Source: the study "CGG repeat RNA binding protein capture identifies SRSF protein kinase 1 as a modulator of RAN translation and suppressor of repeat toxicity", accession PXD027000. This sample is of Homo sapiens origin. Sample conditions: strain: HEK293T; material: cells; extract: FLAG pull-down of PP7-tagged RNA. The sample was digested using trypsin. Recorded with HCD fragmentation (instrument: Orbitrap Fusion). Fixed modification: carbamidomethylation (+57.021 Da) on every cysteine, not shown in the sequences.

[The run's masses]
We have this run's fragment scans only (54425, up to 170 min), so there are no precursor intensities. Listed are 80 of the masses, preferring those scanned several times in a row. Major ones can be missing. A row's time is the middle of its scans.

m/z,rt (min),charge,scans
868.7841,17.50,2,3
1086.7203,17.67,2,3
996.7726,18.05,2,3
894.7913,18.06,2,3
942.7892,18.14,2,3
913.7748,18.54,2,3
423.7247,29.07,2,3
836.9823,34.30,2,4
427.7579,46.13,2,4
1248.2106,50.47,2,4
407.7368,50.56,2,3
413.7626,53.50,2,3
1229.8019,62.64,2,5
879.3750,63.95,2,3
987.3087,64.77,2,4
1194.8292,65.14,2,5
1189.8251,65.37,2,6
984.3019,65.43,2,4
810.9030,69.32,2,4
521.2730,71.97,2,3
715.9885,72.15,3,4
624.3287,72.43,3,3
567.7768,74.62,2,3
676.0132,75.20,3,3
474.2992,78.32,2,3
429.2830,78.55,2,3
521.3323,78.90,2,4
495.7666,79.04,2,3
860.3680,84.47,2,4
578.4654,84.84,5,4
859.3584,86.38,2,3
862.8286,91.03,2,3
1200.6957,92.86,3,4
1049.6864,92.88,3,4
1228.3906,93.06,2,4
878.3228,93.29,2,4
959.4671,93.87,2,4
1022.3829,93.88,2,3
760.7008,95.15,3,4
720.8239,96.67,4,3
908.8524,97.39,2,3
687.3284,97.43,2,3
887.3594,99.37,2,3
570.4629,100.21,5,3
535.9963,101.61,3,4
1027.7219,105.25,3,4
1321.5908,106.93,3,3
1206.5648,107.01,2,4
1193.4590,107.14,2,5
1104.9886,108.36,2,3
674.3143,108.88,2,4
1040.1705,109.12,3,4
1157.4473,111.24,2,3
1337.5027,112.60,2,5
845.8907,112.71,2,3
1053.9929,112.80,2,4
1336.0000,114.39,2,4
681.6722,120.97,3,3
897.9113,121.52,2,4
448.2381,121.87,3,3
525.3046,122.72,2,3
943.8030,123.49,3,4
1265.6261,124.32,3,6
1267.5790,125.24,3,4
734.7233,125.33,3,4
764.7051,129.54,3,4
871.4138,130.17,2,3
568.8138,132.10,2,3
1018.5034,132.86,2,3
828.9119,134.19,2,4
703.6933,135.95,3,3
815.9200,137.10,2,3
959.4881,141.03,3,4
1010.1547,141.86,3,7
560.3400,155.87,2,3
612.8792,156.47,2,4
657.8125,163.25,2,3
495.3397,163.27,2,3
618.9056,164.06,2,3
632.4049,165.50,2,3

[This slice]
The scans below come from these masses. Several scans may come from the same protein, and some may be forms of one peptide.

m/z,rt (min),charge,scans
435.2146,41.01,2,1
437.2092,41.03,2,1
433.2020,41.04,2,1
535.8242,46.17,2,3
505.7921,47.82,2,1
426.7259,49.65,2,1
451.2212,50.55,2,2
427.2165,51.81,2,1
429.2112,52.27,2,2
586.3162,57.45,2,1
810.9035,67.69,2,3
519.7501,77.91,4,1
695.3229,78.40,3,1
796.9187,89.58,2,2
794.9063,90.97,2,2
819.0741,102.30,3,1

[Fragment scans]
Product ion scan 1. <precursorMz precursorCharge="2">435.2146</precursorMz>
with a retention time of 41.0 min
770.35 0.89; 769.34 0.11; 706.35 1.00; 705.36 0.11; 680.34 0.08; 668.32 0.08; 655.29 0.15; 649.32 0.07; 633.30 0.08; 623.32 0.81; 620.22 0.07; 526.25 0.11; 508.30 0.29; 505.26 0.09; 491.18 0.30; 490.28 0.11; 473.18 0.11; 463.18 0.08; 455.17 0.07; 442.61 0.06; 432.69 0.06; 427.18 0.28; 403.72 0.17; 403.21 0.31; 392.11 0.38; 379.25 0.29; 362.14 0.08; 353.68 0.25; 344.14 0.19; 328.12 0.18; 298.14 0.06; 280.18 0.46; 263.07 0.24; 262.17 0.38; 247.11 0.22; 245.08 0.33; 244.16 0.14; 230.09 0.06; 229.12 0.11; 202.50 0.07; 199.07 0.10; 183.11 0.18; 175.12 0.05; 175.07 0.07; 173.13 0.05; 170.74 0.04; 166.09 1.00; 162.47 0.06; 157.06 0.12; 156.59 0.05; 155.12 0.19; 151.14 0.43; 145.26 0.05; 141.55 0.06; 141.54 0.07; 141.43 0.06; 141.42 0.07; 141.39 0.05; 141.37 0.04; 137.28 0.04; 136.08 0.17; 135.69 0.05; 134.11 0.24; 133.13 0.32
Best hit: VM(+15.99)DEVEK(+4.03) [99%]
Peaks accounted for: 133.13 y1-H2O; 134.11 y1-NH3; 151.14 y1; 183.11 b2-CH4SO; 247.11 b2; 262.17 y2-H2O; 280.18 y2; 298.14 b3-CH4SO; 344.14 int(DEV); 362.14 b3; 379.25 y3; 392.11 int(M(+15.99)DE); 427.18 b4-CH4SO; 490.28 y4-H2O; 491.18 b4; 508.30 y4; 526.25 b5-CH4SO; 623.32 y5; 655.29 b6-CH4SO; 706.35 y6-CH4SO; 770.35 y6

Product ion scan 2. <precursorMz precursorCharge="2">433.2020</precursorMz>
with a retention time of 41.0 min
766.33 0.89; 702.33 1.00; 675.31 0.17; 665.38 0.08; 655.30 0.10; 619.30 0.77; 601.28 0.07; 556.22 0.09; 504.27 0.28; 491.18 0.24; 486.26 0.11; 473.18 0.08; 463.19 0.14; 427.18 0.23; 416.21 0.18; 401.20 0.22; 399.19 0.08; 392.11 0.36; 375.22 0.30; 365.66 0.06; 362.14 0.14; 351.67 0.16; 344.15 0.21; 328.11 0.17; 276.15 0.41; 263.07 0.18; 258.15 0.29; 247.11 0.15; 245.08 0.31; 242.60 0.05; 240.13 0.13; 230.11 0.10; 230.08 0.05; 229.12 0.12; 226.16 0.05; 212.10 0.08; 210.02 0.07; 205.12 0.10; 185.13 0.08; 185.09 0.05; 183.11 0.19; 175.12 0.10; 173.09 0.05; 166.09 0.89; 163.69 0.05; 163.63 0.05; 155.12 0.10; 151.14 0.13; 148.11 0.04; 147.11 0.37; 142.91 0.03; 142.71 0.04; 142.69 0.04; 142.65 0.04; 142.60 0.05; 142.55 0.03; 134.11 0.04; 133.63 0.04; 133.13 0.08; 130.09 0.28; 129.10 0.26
Compared with scan 1, the neutral mass is about 4.03 Da lighter. The peaks in common include scan 1's b2, b3 and b4. Moved by the same mass: that scan's y1 to 147.11, y2 to 276.15, y3 to 375.22, y4 to 504.27, y5 to 619.30.
Best hit: VM(+15.99)DEVEK [99%]
Peaks accounted for: 129.10 y1-H2O; 130.09 y1-NH3; 147.11 y1; 148.11 y1 M+1; 183.11 b2-CH4SO; 247.11 b2; 258.15 y2-H2O; 276.15 y2; 344.15 int(DEV); 362.14 b3; 375.22 y3; 392.11 int(M(+15.99)DE); 401.20 prec-CH4SO^2; 427.18 b4-CH4SO; 463.19 a4; 486.26 y4-H2O; 491.18 b4; 504.27 y4; 601.28 y5-H2O; 619.30 y5; 702.33 y6-CH4SO; 766.33 y6

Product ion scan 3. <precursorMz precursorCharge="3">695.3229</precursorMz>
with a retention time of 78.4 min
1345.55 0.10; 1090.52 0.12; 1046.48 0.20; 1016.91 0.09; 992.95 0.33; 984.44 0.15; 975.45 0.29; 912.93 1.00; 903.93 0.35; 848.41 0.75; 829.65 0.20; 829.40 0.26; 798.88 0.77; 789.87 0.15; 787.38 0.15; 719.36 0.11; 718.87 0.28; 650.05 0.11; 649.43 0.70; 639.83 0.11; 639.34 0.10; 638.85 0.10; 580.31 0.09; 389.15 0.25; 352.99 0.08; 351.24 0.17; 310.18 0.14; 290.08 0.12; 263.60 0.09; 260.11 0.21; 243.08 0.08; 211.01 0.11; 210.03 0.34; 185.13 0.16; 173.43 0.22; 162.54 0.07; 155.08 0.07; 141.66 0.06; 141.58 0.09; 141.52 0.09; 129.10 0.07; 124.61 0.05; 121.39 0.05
Best hit: VCEVCSAYLGLHDNDR(+10.01)R(+10.01) [99%]
Peaks accounted for: 185.13 y1; 260.11 b2; 290.08 int(CE); 351.24 y2; 389.15 b3; 580.31 y4; 639.83 y10^2; 718.87 y12^2; 789.87 y13-H2O^2; 798.88 y13^2; 848.41 y14^2; 903.93 y15-H2O^2; 912.93 y15^2; 984.44 y16-NH3^2; 992.95 y16^2

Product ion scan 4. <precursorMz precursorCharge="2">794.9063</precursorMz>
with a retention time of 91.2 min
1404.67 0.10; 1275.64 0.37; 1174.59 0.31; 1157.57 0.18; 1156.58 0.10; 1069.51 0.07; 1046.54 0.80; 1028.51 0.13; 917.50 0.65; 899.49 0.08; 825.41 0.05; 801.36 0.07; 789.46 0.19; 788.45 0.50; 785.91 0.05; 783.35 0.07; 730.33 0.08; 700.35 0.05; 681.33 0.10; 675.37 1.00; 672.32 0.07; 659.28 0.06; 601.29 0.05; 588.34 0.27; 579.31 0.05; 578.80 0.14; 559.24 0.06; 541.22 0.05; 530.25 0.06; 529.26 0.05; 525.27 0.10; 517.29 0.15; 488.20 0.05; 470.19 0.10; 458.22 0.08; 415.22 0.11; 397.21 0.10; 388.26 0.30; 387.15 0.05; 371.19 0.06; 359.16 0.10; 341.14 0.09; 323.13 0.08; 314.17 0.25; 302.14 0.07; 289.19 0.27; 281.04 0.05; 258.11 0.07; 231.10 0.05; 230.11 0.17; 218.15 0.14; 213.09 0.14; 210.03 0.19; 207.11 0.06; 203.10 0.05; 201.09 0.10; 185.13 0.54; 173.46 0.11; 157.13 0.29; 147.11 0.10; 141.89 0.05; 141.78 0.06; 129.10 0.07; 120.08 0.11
Best hit: LAETQEEISAEVAAK [99%]
Peaks accounted for: 129.10 y1-H2O; 147.11 y1; 157.13 a2; 185.13 b2; 201.09 int(AE); 203.10 int(ET-CO); 213.09 int(ET-H2O); 218.15 y2; 230.11 int(TQ); 231.10 int(ET); 258.11 int(QE); 289.19 y3; 302.14 int(AET); 314.17 b3; 341.14 int(ETQ-H2O); 359.16 int(ETQ); 371.19 int(AEVA); 388.26 y4; 397.21 b4-H2O; 415.22 b4; 488.20 int(ETQE); 517.29 y5; 525.27 b5-H2O; 578.80 y11-H2O^2; 588.34 y6; 672.32 b6; 675.37 y7; 783.35 b7-H2O; 785.91 prec-H2O^2; 788.45 y8; 801.36 b7; 899.49 y9-H2O; 917.50 y9; 1028.51 y10-H2O; 1046.54 y10; 1156.58 y11-H2O; 1157.57 y11-NH3; 1174.59 y11; 1275.64 y12

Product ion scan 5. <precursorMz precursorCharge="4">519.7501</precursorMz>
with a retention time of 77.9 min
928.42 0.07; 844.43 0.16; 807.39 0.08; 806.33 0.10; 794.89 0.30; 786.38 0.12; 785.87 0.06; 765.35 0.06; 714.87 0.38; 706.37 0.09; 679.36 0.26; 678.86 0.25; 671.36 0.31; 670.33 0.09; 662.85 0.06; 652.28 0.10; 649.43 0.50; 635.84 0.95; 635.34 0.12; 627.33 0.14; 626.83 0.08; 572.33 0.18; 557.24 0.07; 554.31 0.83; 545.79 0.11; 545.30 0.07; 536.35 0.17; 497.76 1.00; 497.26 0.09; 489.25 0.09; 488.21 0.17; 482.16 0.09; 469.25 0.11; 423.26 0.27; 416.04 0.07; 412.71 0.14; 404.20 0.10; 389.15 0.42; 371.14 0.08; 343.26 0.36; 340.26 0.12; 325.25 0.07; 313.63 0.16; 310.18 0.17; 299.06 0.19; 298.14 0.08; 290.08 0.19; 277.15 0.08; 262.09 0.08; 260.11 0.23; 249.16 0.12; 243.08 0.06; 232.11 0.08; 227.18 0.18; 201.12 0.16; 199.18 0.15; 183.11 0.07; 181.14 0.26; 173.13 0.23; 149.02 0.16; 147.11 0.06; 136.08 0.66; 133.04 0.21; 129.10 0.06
Relative to scan 3, this peptide measures about 7.98 Da lighter. The peaks in common include that scan's b2 and b3. Shifted by that mass, divided by the ion's charge: that scan's y2 to 343.26, y4 to 572.33, y10^2 to 635.84, y12^2 to 714.87, y13^2 to 794.89.
Best hit: VCEVCSAYLGLHDNDR(+6.02)R(+6.02) [99%]
Peaks accounted for: 133.04 imm. C(cam); 136.08 imm. Y; 181.14 y1; 232.11 a2; 249.16 int(YL-CO); 260.11 b2; 262.09 int(CE-CO); 277.15 int(YL); 290.08 int(CE); 325.25 y2-H2O; 343.26 y2; 371.14 b3-H2O; 389.15 b3; 404.20 y6-NH3^2; 412.71 y6^2; 469.25 y7^2; 482.16 int(HDND); 488.21 b4; 489.25 y8-NH3^2; 497.76 y8^2; 545.30 y9-H2O^2; 545.79 y9-NH3^2; 554.31 y9^2; 572.33 y4; 626.83 y10-H2O^2; 635.84 y10^2; 662.85 y11-NH3^2; 670.33 y5-NH3; 671.36 y11^2; 706.37 y12-NH3^2; 714.87 y12^2; 786.38 y13-NH3^2; 794.89 y13^2; 806.33 b7; 807.39 y6-NH3; 844.43 y14^2

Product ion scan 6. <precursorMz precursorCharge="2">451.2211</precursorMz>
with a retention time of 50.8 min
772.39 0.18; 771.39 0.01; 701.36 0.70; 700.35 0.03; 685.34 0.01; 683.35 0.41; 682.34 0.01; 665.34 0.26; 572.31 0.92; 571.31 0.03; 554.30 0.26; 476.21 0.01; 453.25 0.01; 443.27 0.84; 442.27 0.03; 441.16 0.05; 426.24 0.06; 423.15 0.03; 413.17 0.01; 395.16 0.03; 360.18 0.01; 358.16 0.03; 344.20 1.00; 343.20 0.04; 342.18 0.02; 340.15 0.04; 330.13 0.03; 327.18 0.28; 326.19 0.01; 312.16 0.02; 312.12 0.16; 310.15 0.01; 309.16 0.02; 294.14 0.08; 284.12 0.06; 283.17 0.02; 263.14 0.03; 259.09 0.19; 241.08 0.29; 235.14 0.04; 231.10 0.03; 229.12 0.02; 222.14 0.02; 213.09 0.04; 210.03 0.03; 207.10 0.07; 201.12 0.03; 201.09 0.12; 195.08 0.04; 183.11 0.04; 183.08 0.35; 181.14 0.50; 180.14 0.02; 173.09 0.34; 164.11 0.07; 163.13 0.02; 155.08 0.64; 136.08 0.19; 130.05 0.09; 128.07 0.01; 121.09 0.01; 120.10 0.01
Best hit: EAEEVYR(+6.02) [99%]
Peaks accounted for: 136.08 imm. Y; 163.13 y1-H2O; 164.11 y1-NH3; 173.09 a2; 181.14 y1; 183.08 b2-H2O; 201.09 b2; 201.12 int(EV-CO); 229.12 int(EV); 231.10 int(EE-CO); 235.14 int(VY-CO); 241.08 int(EE-H2O); 259.09 int(EE); 263.14 int(VY); 312.12 b3-H2O; 327.18 y2-NH3; 330.13 b3; 340.15 int(EEV-H2O); 342.18 y5-H2O^2; 344.20 y2; 358.16 int(EEV); 426.24 y3-NH3; 441.16 b4-H2O; 443.27 y3; 554.30 y4-H2O; 572.31 y4; 683.35 y5-H2O; 701.36 y5; 772.39 y6

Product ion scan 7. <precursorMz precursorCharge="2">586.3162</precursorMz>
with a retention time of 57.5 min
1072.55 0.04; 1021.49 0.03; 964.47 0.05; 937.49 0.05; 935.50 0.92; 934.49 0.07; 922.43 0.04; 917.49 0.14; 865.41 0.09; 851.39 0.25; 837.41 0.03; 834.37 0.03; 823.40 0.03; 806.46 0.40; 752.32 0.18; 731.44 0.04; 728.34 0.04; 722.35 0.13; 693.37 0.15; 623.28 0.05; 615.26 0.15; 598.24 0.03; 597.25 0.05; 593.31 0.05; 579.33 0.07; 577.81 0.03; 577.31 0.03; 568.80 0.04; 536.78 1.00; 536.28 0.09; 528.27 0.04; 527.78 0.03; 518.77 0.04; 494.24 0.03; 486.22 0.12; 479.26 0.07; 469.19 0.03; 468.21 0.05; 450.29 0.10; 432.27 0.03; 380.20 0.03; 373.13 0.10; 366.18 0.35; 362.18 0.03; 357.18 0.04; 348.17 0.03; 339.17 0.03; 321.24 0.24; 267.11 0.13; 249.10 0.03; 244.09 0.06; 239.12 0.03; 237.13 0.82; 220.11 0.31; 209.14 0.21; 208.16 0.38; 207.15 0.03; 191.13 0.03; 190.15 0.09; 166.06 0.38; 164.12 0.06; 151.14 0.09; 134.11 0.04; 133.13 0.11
Best hit: VHELNEEIGK(+4.03) [99%]
Peaks accounted for: 133.13 y1-H2O; 134.11 y1-NH3; 151.14 y1; 190.15 y2-H2O; 191.13 y2-NH3; 208.16 y2; 209.14 a2; 237.13 b2; 239.12 int(HE-CO); 244.09 int(NE); 249.10 int(HE-H2O); 267.11 int(HE); 321.24 y3; 339.17 int(ELN-H2O); 348.17 b3-H2O; 357.18 int(ELN); 366.18 b3; 373.13 int(NEE); 380.20 int(HEL); 432.27 y4-H2O; 450.29 y4; 479.26 b4; 486.22 int(ELNE); 494.24 int(HELN); 527.78 y9-H2O^2; 528.27 y9-NH3^2; 536.78 y9^2; 577.31 prec-H2O^2; 577.81 prec-NH3^2; 579.33 y5; 593.31 b5; 693.37 y6; 722.35 b6; 806.46 y7; 823.40 a7; 834.37 b7-NH3; 851.39 b7; 917.49 y8-H2O; 935.50 y8; 964.47 b8; 1021.49 b9; 1072.55 y9

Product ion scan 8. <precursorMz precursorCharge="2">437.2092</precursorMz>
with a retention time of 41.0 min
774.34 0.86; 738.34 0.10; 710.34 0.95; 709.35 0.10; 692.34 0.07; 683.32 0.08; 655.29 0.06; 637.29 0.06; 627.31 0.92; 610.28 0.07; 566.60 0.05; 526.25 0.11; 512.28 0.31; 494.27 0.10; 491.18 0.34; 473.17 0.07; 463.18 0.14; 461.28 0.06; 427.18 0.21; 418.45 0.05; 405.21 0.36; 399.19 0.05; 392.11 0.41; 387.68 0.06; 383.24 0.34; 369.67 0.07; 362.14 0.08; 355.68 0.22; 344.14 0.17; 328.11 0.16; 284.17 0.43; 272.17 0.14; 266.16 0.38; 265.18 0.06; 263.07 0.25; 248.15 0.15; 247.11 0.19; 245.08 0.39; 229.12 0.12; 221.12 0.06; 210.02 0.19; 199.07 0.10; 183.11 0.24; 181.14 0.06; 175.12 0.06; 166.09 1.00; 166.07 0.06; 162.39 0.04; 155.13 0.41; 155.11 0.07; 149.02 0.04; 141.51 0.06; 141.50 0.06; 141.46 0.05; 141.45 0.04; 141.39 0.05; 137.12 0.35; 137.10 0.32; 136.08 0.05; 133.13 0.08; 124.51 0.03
Relative to scan 2, the neutral mass is about 8.01 Da heavier. Shared peaks include scan 2's b2, b3 and b4. Shifted by that mass: scan 2's y1 to 155.13, y2 to 284.17, y3 to 383.24, y4 to 512.28, y5 to 627.31.
Best hit: VM(+15.99)DEVEK(+8.01) [99%]
Peaks accounted for: 137.12 y1-H2O; 155.13 y1; 183.11 b2-CH4SO; 247.11 b2; 266.16 y2-H2O; 284.17 y2; 344.14 int(DEV); 355.68 y6-CH4SO^2; 362.14 b3; 383.24 y3; 387.68 y6^2; 392.11 int(M(+15.99)DE); 405.21 prec-CH4SO^2; 427.18 b4-CH4SO; 463.18 a4; 473.17 b4-H2O; 491.18 b4; 494.27 y4-H2O; 512.28 y4; 526.25 b5-CH4SO; 610.28 y5-NH3; 627.31 y5; 655.29 b6-CH4SO; 710.34 y6-CH4SO; 774.34 y6

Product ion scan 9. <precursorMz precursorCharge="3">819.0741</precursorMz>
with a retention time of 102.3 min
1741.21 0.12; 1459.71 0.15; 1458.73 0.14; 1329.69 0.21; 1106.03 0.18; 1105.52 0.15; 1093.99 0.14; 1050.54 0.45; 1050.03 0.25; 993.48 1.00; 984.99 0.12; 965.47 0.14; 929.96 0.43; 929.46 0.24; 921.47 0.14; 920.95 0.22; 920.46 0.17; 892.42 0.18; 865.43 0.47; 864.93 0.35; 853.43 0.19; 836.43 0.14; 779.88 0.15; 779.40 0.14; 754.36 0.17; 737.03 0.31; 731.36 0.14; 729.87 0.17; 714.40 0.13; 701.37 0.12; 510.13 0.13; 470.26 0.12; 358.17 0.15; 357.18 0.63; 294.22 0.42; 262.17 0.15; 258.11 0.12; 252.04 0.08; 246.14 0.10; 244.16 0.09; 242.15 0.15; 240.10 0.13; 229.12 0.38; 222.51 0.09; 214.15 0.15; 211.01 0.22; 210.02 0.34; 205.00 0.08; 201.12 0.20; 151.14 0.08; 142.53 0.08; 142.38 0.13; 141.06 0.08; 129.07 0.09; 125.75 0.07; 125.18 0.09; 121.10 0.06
Best hit: VEQLGAEGNVEESQK(+4.03)VMDEVEK(+4.03) [99%]
Peaks accounted for: 129.07 int(GA); 151.14 y1; 201.12 a2; 214.15 int(QL-CO); 229.12 b2; 240.10 int(EQ-H2O); 242.15 int(QL); 246.14 y4-NH3^2; 258.11 int(EQ); 262.17 y2-H2O; 357.18 b3; 470.26 b4; 729.87 y12^2; 754.36 y6; 779.40 y13^2; 836.43 y14^2; 853.43 y7; 864.93 y15^2; 865.43 y15^2 M+1; 920.46 y16-H2O^2; 920.95 y16-NH3^2; 929.46 y16^2; 929.96 y16^2 M+1; 965.47 b18-H2O^2; 993.48 y18^2; 1050.03 y19^2; 1050.54 y19^2 M+1; 1329.69 y11; 1458.73 y12

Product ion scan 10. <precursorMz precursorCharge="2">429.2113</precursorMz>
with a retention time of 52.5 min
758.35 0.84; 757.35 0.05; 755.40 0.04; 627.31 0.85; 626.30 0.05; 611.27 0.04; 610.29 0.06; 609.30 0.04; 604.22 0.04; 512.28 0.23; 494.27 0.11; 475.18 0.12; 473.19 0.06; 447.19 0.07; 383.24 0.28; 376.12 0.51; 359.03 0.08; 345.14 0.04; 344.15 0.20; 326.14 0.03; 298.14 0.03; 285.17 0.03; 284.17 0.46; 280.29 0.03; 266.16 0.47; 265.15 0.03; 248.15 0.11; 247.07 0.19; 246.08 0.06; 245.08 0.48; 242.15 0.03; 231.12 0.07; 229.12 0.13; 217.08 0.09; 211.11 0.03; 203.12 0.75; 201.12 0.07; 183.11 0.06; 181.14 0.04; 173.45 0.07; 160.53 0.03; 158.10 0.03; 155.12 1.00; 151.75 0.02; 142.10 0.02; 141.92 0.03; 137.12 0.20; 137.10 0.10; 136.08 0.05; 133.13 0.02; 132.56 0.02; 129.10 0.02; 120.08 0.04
Relative to scan 8, the neutral mass is about 16.00 Da lighter. The peaks in common include scan 8's y2, y3, y4 and y5. Moved by the same mass: that scan's b2 to 231.12, b4 to 475.18, y6 to 758.35.
Best hit: VMDEVEK(+8.01) [99%]
Peaks accounted for: 137.12 y1-H2O; 201.12 int(EV-CO); 203.12 a2; 211.11 int(EV-H2O); 217.08 int(DE-CO); 229.12 int(EV); 231.12 b2; 245.08 int(DE); 247.07 int(MD); 266.16 y2-H2O; 284.17 y2; 344.15 int(DEV); 376.12 int(MDE); 383.24 y3; 447.19 a4; 473.19 int(DEVE); 475.18 b4; 494.27 y4-H2O; 512.28 y4; 609.30 y5-H2O; 627.31 y5; 758.35 y6

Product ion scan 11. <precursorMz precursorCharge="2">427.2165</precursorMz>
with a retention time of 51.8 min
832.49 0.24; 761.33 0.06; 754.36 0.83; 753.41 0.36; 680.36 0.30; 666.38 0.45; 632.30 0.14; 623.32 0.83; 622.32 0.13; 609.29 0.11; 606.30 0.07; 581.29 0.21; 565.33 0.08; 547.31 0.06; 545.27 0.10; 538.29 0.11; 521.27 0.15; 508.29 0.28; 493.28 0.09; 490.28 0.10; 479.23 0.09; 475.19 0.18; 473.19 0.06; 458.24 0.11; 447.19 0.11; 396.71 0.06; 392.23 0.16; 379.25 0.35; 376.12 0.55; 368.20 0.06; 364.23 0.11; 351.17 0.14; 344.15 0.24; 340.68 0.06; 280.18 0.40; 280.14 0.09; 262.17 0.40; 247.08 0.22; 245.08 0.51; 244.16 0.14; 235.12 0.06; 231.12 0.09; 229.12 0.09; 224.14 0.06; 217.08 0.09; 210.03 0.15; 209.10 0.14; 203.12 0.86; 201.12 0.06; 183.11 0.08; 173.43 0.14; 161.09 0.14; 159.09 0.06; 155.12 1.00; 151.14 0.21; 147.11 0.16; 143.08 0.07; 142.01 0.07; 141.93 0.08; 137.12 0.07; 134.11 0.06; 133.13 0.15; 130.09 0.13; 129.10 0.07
Compared with scan 1, the neutral mass is about 16.00 Da lighter. Recurring here: that scan's y1, y2, y3, y4 and y5. Shifted by that mass: that scan's b2 to 231.12, b4 to 475.19, y6 to 754.36.
Best hit: VMDEVEK(+4.03) [99%]
Peaks accounted for: 133.13 y1-H2O; 134.11 y1-NH3; 151.14 y1; 203.12 a2; 231.12 b2; 262.17 y2-H2O; 280.18 y2; 344.15 int(DEV); 376.12 int(MDE); 379.25 y3; 447.19 a4; 473.19 int(DEVE); 475.19 b4; 490.28 y4-H2O; 508.29 y4; 623.32 y5; 754.36 y6

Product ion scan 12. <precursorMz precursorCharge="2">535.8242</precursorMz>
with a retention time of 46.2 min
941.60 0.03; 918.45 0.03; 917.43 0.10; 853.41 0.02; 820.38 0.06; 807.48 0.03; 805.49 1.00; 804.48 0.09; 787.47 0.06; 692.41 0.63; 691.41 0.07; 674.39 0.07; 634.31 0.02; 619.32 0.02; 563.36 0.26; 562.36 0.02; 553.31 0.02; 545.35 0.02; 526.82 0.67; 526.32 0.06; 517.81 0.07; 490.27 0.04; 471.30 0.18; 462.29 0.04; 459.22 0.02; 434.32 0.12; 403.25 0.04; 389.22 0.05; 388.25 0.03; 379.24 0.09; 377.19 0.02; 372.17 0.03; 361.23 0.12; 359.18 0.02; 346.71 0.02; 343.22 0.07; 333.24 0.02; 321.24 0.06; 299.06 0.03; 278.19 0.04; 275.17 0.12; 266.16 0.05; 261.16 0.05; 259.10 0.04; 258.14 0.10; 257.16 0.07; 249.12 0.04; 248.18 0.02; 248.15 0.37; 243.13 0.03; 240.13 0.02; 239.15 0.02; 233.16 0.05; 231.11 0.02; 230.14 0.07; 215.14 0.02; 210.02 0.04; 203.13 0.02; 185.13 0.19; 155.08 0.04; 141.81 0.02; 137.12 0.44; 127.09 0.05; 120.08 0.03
Best hit: EK(+8.01)LEELK(+8.01)R(+10.01) [99%]
Peaks accounted for: 185.13 y1; 215.14 int(LE-CO); 243.13 int(LE); 248.15 b2-H2O; 266.16 b2; 321.24 y2; 346.71 y5^2; 361.23 b3-H2O; 372.17 int(LEE); 379.24 b3; 403.25 y6^2; 434.32 y3; 462.29 y7-H2O^2; 471.30 y7^2; 490.27 b4-H2O; 526.82 prec-H2O^2; 545.35 y4-H2O; 563.36 y4; 619.32 b5-H2O; 674.39 y5-H2O; 692.41 y5; 787.47 y6-H2O; 805.49 y6; 941.60 y7

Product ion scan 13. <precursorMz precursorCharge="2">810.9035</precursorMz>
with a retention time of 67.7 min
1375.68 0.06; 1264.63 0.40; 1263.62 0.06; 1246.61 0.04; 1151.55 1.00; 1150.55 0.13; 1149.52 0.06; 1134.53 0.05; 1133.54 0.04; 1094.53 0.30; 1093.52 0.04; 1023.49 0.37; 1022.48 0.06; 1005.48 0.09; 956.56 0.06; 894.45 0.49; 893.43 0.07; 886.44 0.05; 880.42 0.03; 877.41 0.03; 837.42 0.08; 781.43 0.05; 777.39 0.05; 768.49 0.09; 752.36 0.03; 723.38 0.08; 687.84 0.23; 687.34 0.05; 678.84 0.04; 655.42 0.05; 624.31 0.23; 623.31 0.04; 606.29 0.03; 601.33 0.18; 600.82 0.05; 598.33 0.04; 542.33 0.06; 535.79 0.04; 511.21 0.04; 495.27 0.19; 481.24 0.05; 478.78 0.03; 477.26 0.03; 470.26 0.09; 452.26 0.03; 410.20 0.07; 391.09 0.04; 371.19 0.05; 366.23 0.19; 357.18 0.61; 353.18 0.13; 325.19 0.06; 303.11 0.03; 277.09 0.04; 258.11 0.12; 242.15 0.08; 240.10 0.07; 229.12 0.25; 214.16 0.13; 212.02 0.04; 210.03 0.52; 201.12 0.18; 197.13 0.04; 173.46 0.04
Against scan 9, this peptide measures about 834.41 Da lighter. Recurring here: scan 9's b2, b3 and b4. Moved by the same mass: scan 9's y11 to 495.27 (y4 here), y12 to 624.31 (y5 here).
Best hit: VEQLGAEGNVEESQK(+4.03) [99%]
Peaks accounted for: 201.12 a2; 214.16 int(QL-CO); 229.12 b2; 240.10 int(EQ-H2O); 242.15 int(QL); 258.11 int(EQ); 353.18 int(EQL-H2O); 357.18 b3; 366.23 y3; 371.19 int(EQL); 452.26 b4-H2O; 470.26 b4; 477.26 y4-H2O; 495.27 y4; 598.33 b6; 624.31 y5; 687.84 y13-H2O^2; 723.38 y6; 752.36 y14-H2O^2; 837.42 y7; 877.41 y8-NH3; 880.42 b9-H2O; 894.45 y8; 1005.48 y9-H2O; 1023.49 y9; 1094.53 y10; 1133.54 y11-H2O; 1134.53 y11-NH3; 1151.55 y11; 1246.61 y12-H2O; 1264.63 y12; 1375.68 y13-NH3

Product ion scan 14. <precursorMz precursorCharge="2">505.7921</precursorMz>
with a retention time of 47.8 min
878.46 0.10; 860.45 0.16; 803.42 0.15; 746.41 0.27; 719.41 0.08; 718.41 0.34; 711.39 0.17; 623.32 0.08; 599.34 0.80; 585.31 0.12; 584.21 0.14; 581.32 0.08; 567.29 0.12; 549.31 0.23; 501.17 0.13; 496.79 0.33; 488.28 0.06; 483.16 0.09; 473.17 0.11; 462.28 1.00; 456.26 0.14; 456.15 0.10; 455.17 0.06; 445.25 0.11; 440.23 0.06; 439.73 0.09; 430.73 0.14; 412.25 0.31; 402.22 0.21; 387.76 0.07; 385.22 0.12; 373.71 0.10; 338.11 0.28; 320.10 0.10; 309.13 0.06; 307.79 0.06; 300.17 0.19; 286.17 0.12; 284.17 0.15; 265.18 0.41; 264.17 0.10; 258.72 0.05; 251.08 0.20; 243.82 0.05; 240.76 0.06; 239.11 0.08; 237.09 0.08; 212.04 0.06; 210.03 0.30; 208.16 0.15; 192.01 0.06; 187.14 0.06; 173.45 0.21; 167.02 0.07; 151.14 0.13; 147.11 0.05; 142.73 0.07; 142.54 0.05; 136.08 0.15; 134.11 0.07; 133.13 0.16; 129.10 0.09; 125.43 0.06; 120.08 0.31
Best hit: R(+6.02)LADHFGGK(+4.03) [99%]
Peaks accounted for: 120.08 imm. F; 133.13 y1-H2O; 134.11 y1-NH3; 151.14 y1; 208.16 y2; 265.18 y3; 300.17 b5^2; 373.71 b6^2; 402.22 b7^2; 412.25 y4; 430.73 b8^2; 445.25 b4-NH3; 462.28 b4; 496.79 prec-H2O^2; 549.31 y5; 581.32 b5-H2O; 599.34 b5; 746.41 b6; 803.42 b7; 860.45 b8

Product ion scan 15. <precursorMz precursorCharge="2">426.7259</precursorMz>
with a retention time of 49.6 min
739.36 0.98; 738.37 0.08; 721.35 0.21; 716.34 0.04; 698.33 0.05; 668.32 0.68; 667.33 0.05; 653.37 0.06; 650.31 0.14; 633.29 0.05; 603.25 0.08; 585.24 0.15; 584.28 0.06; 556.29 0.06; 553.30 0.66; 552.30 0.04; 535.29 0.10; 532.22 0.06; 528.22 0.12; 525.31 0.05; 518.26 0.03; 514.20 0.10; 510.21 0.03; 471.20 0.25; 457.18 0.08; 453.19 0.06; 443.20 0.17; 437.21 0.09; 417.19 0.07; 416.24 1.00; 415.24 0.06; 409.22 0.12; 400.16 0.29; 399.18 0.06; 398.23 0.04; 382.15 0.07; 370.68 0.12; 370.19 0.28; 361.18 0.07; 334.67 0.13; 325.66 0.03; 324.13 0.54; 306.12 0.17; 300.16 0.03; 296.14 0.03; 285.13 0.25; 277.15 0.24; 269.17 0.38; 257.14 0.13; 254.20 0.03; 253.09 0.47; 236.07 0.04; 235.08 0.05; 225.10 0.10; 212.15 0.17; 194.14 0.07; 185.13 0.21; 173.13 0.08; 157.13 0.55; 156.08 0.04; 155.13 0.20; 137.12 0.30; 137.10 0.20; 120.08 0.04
Best hit: LADHFGGK(+8.01) [99%]
Peaks accounted for: 120.08 imm. F; 137.12 y1-H2O; 155.13 y1; 157.13 a2; 185.13 b2; 194.14 y2-H2O; 212.15 y2; 225.10 int(DH-CO); 253.09 int(DH); 257.14 int(HF-CO); 269.17 y3; 277.15 y5^2; 285.13 int(HF); 300.16 b3; 324.13 int(ADH); 325.66 y6-H2O^2; 334.67 y6^2; 361.18 y7-H2O^2; 370.19 y7^2; 398.23 y4-H2O; 399.18 int(HFGG); 400.16 int(DHF); 409.22 a4; 416.24 y4; 437.21 b4; 457.18 int(DHFG); 471.20 int(ADHF); 553.30 y5; 556.29 a5; 584.28 b5; 650.31 y6-H2O; 668.32 y6; 698.33 b7; 721.35 y7-H2O; 739.36 y7

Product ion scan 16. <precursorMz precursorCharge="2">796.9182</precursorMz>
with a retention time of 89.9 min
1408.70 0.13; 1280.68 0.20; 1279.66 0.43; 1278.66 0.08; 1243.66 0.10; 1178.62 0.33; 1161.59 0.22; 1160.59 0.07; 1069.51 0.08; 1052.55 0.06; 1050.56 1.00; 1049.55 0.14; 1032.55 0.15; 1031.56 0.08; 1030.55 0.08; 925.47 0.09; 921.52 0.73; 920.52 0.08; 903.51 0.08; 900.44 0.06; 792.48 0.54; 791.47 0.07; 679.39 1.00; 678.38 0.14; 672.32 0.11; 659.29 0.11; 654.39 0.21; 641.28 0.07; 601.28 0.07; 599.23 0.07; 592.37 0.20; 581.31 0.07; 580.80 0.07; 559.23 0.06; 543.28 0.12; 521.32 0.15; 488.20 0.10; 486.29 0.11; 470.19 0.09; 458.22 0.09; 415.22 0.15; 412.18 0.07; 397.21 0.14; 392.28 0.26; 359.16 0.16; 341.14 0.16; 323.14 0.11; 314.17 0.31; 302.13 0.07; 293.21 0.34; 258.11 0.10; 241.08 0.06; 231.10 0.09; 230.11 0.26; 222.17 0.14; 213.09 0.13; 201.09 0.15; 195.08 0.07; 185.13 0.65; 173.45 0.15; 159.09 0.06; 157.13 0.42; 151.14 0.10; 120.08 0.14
Relative to scan 4, the neutral mass is about 4.02 Da heavier. Recurring here: that scan's b2, b3, b4 and b6. Moved by the same mass: that scan's y1 to 151.14, y2 to 222.17, y3 to 293.21, y4 to 392.28, y5 to 521.32.
Best hit: LAETQEEISAEVAAK(+4.03) [99%]
Peaks accounted for: 151.14 y1; 157.13 a2; 185.13 b2; 201.09 int(AE); 213.09 int(ET-H2O); 222.17 y2; 230.11 int(TQ); 231.10 int(ET); 258.11 int(QE); 293.21 y3; 302.13 int(AET); 314.17 b3; 341.14 int(ETQ-H2O); 359.16 int(ETQ); 392.28 y4; 397.21 b4-H2O; 415.22 b4; 488.20 int(ETQE); 521.32 y5; 543.28 b5; 580.80 y11-H2O^2; 592.37 y6; 672.32 b6; 679.39 y7; 792.48 y8; 903.51 y9-H2O; 921.52 y9; 1032.55 y10-H2O; 1050.56 y10; 1161.59 y11-NH3; 1178.62 y11; 1279.66 y12; 1408.70 y13

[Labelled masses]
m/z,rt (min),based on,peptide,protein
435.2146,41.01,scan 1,VM(+15.99)DEVEK(+4.03),LUC7L2
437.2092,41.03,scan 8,VM(+15.99)DEVEK(+8.01),LUC7L2
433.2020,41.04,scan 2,VM(+15.99)DEVEK,LUC7L2
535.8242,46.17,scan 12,EK(+8.01)LEELK(+8.01)R(+10.01),LUC7L2
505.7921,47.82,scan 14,R(+6.02)LADHFGGK(+4.03),LUC7L2 (or a close relative)
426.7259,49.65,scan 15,LADHFGGK(+8.01),LUC7L2 (or a close relative)
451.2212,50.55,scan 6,EAEEVYR(+6.02),LUC7L2
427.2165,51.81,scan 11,VMDEVEK(+4.03),LUC7L2
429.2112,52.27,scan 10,VMDEVEK(+8.01),LUC7L2
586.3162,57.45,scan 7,VHELNEEIGK(+4.03),LUC7L2 (or a close relative)
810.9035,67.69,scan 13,VEQLGAEGNVEESQK(+4.03),LUC7L2
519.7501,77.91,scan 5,VCEVCSAYLGLHDNDR(+6.02)R(+6.02),LUC7L2 (or a close relative)
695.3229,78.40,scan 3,VCEVCSAYLGLHDNDR(+10.01)R(+10.01),LUC7L2 (or a close relative)
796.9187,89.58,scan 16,LAETQEEISAEVAAK(+4.03),LUC7L2
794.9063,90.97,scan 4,LAETQEEISAEVAAK,LUC7L2
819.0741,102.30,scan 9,VEQLGAEGNVEESQK(+4.03)VMDEVEK(+4.03),LUC7L2

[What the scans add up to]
- Scans 1, 2, 3, 4, 5, 6, 7, 8, 9, 10, 11, 12, 13, 14, 15 and 16: 10 peptides of Putative RNA-binding protein Luc7-like 2 (LUC7L2, Q9Y383). These scans cover residues 108-122, 126-135, 140-161, 168-174, 189-213 and 223-230 of its 392 residues. 4 of the peptides could also come from a close relative.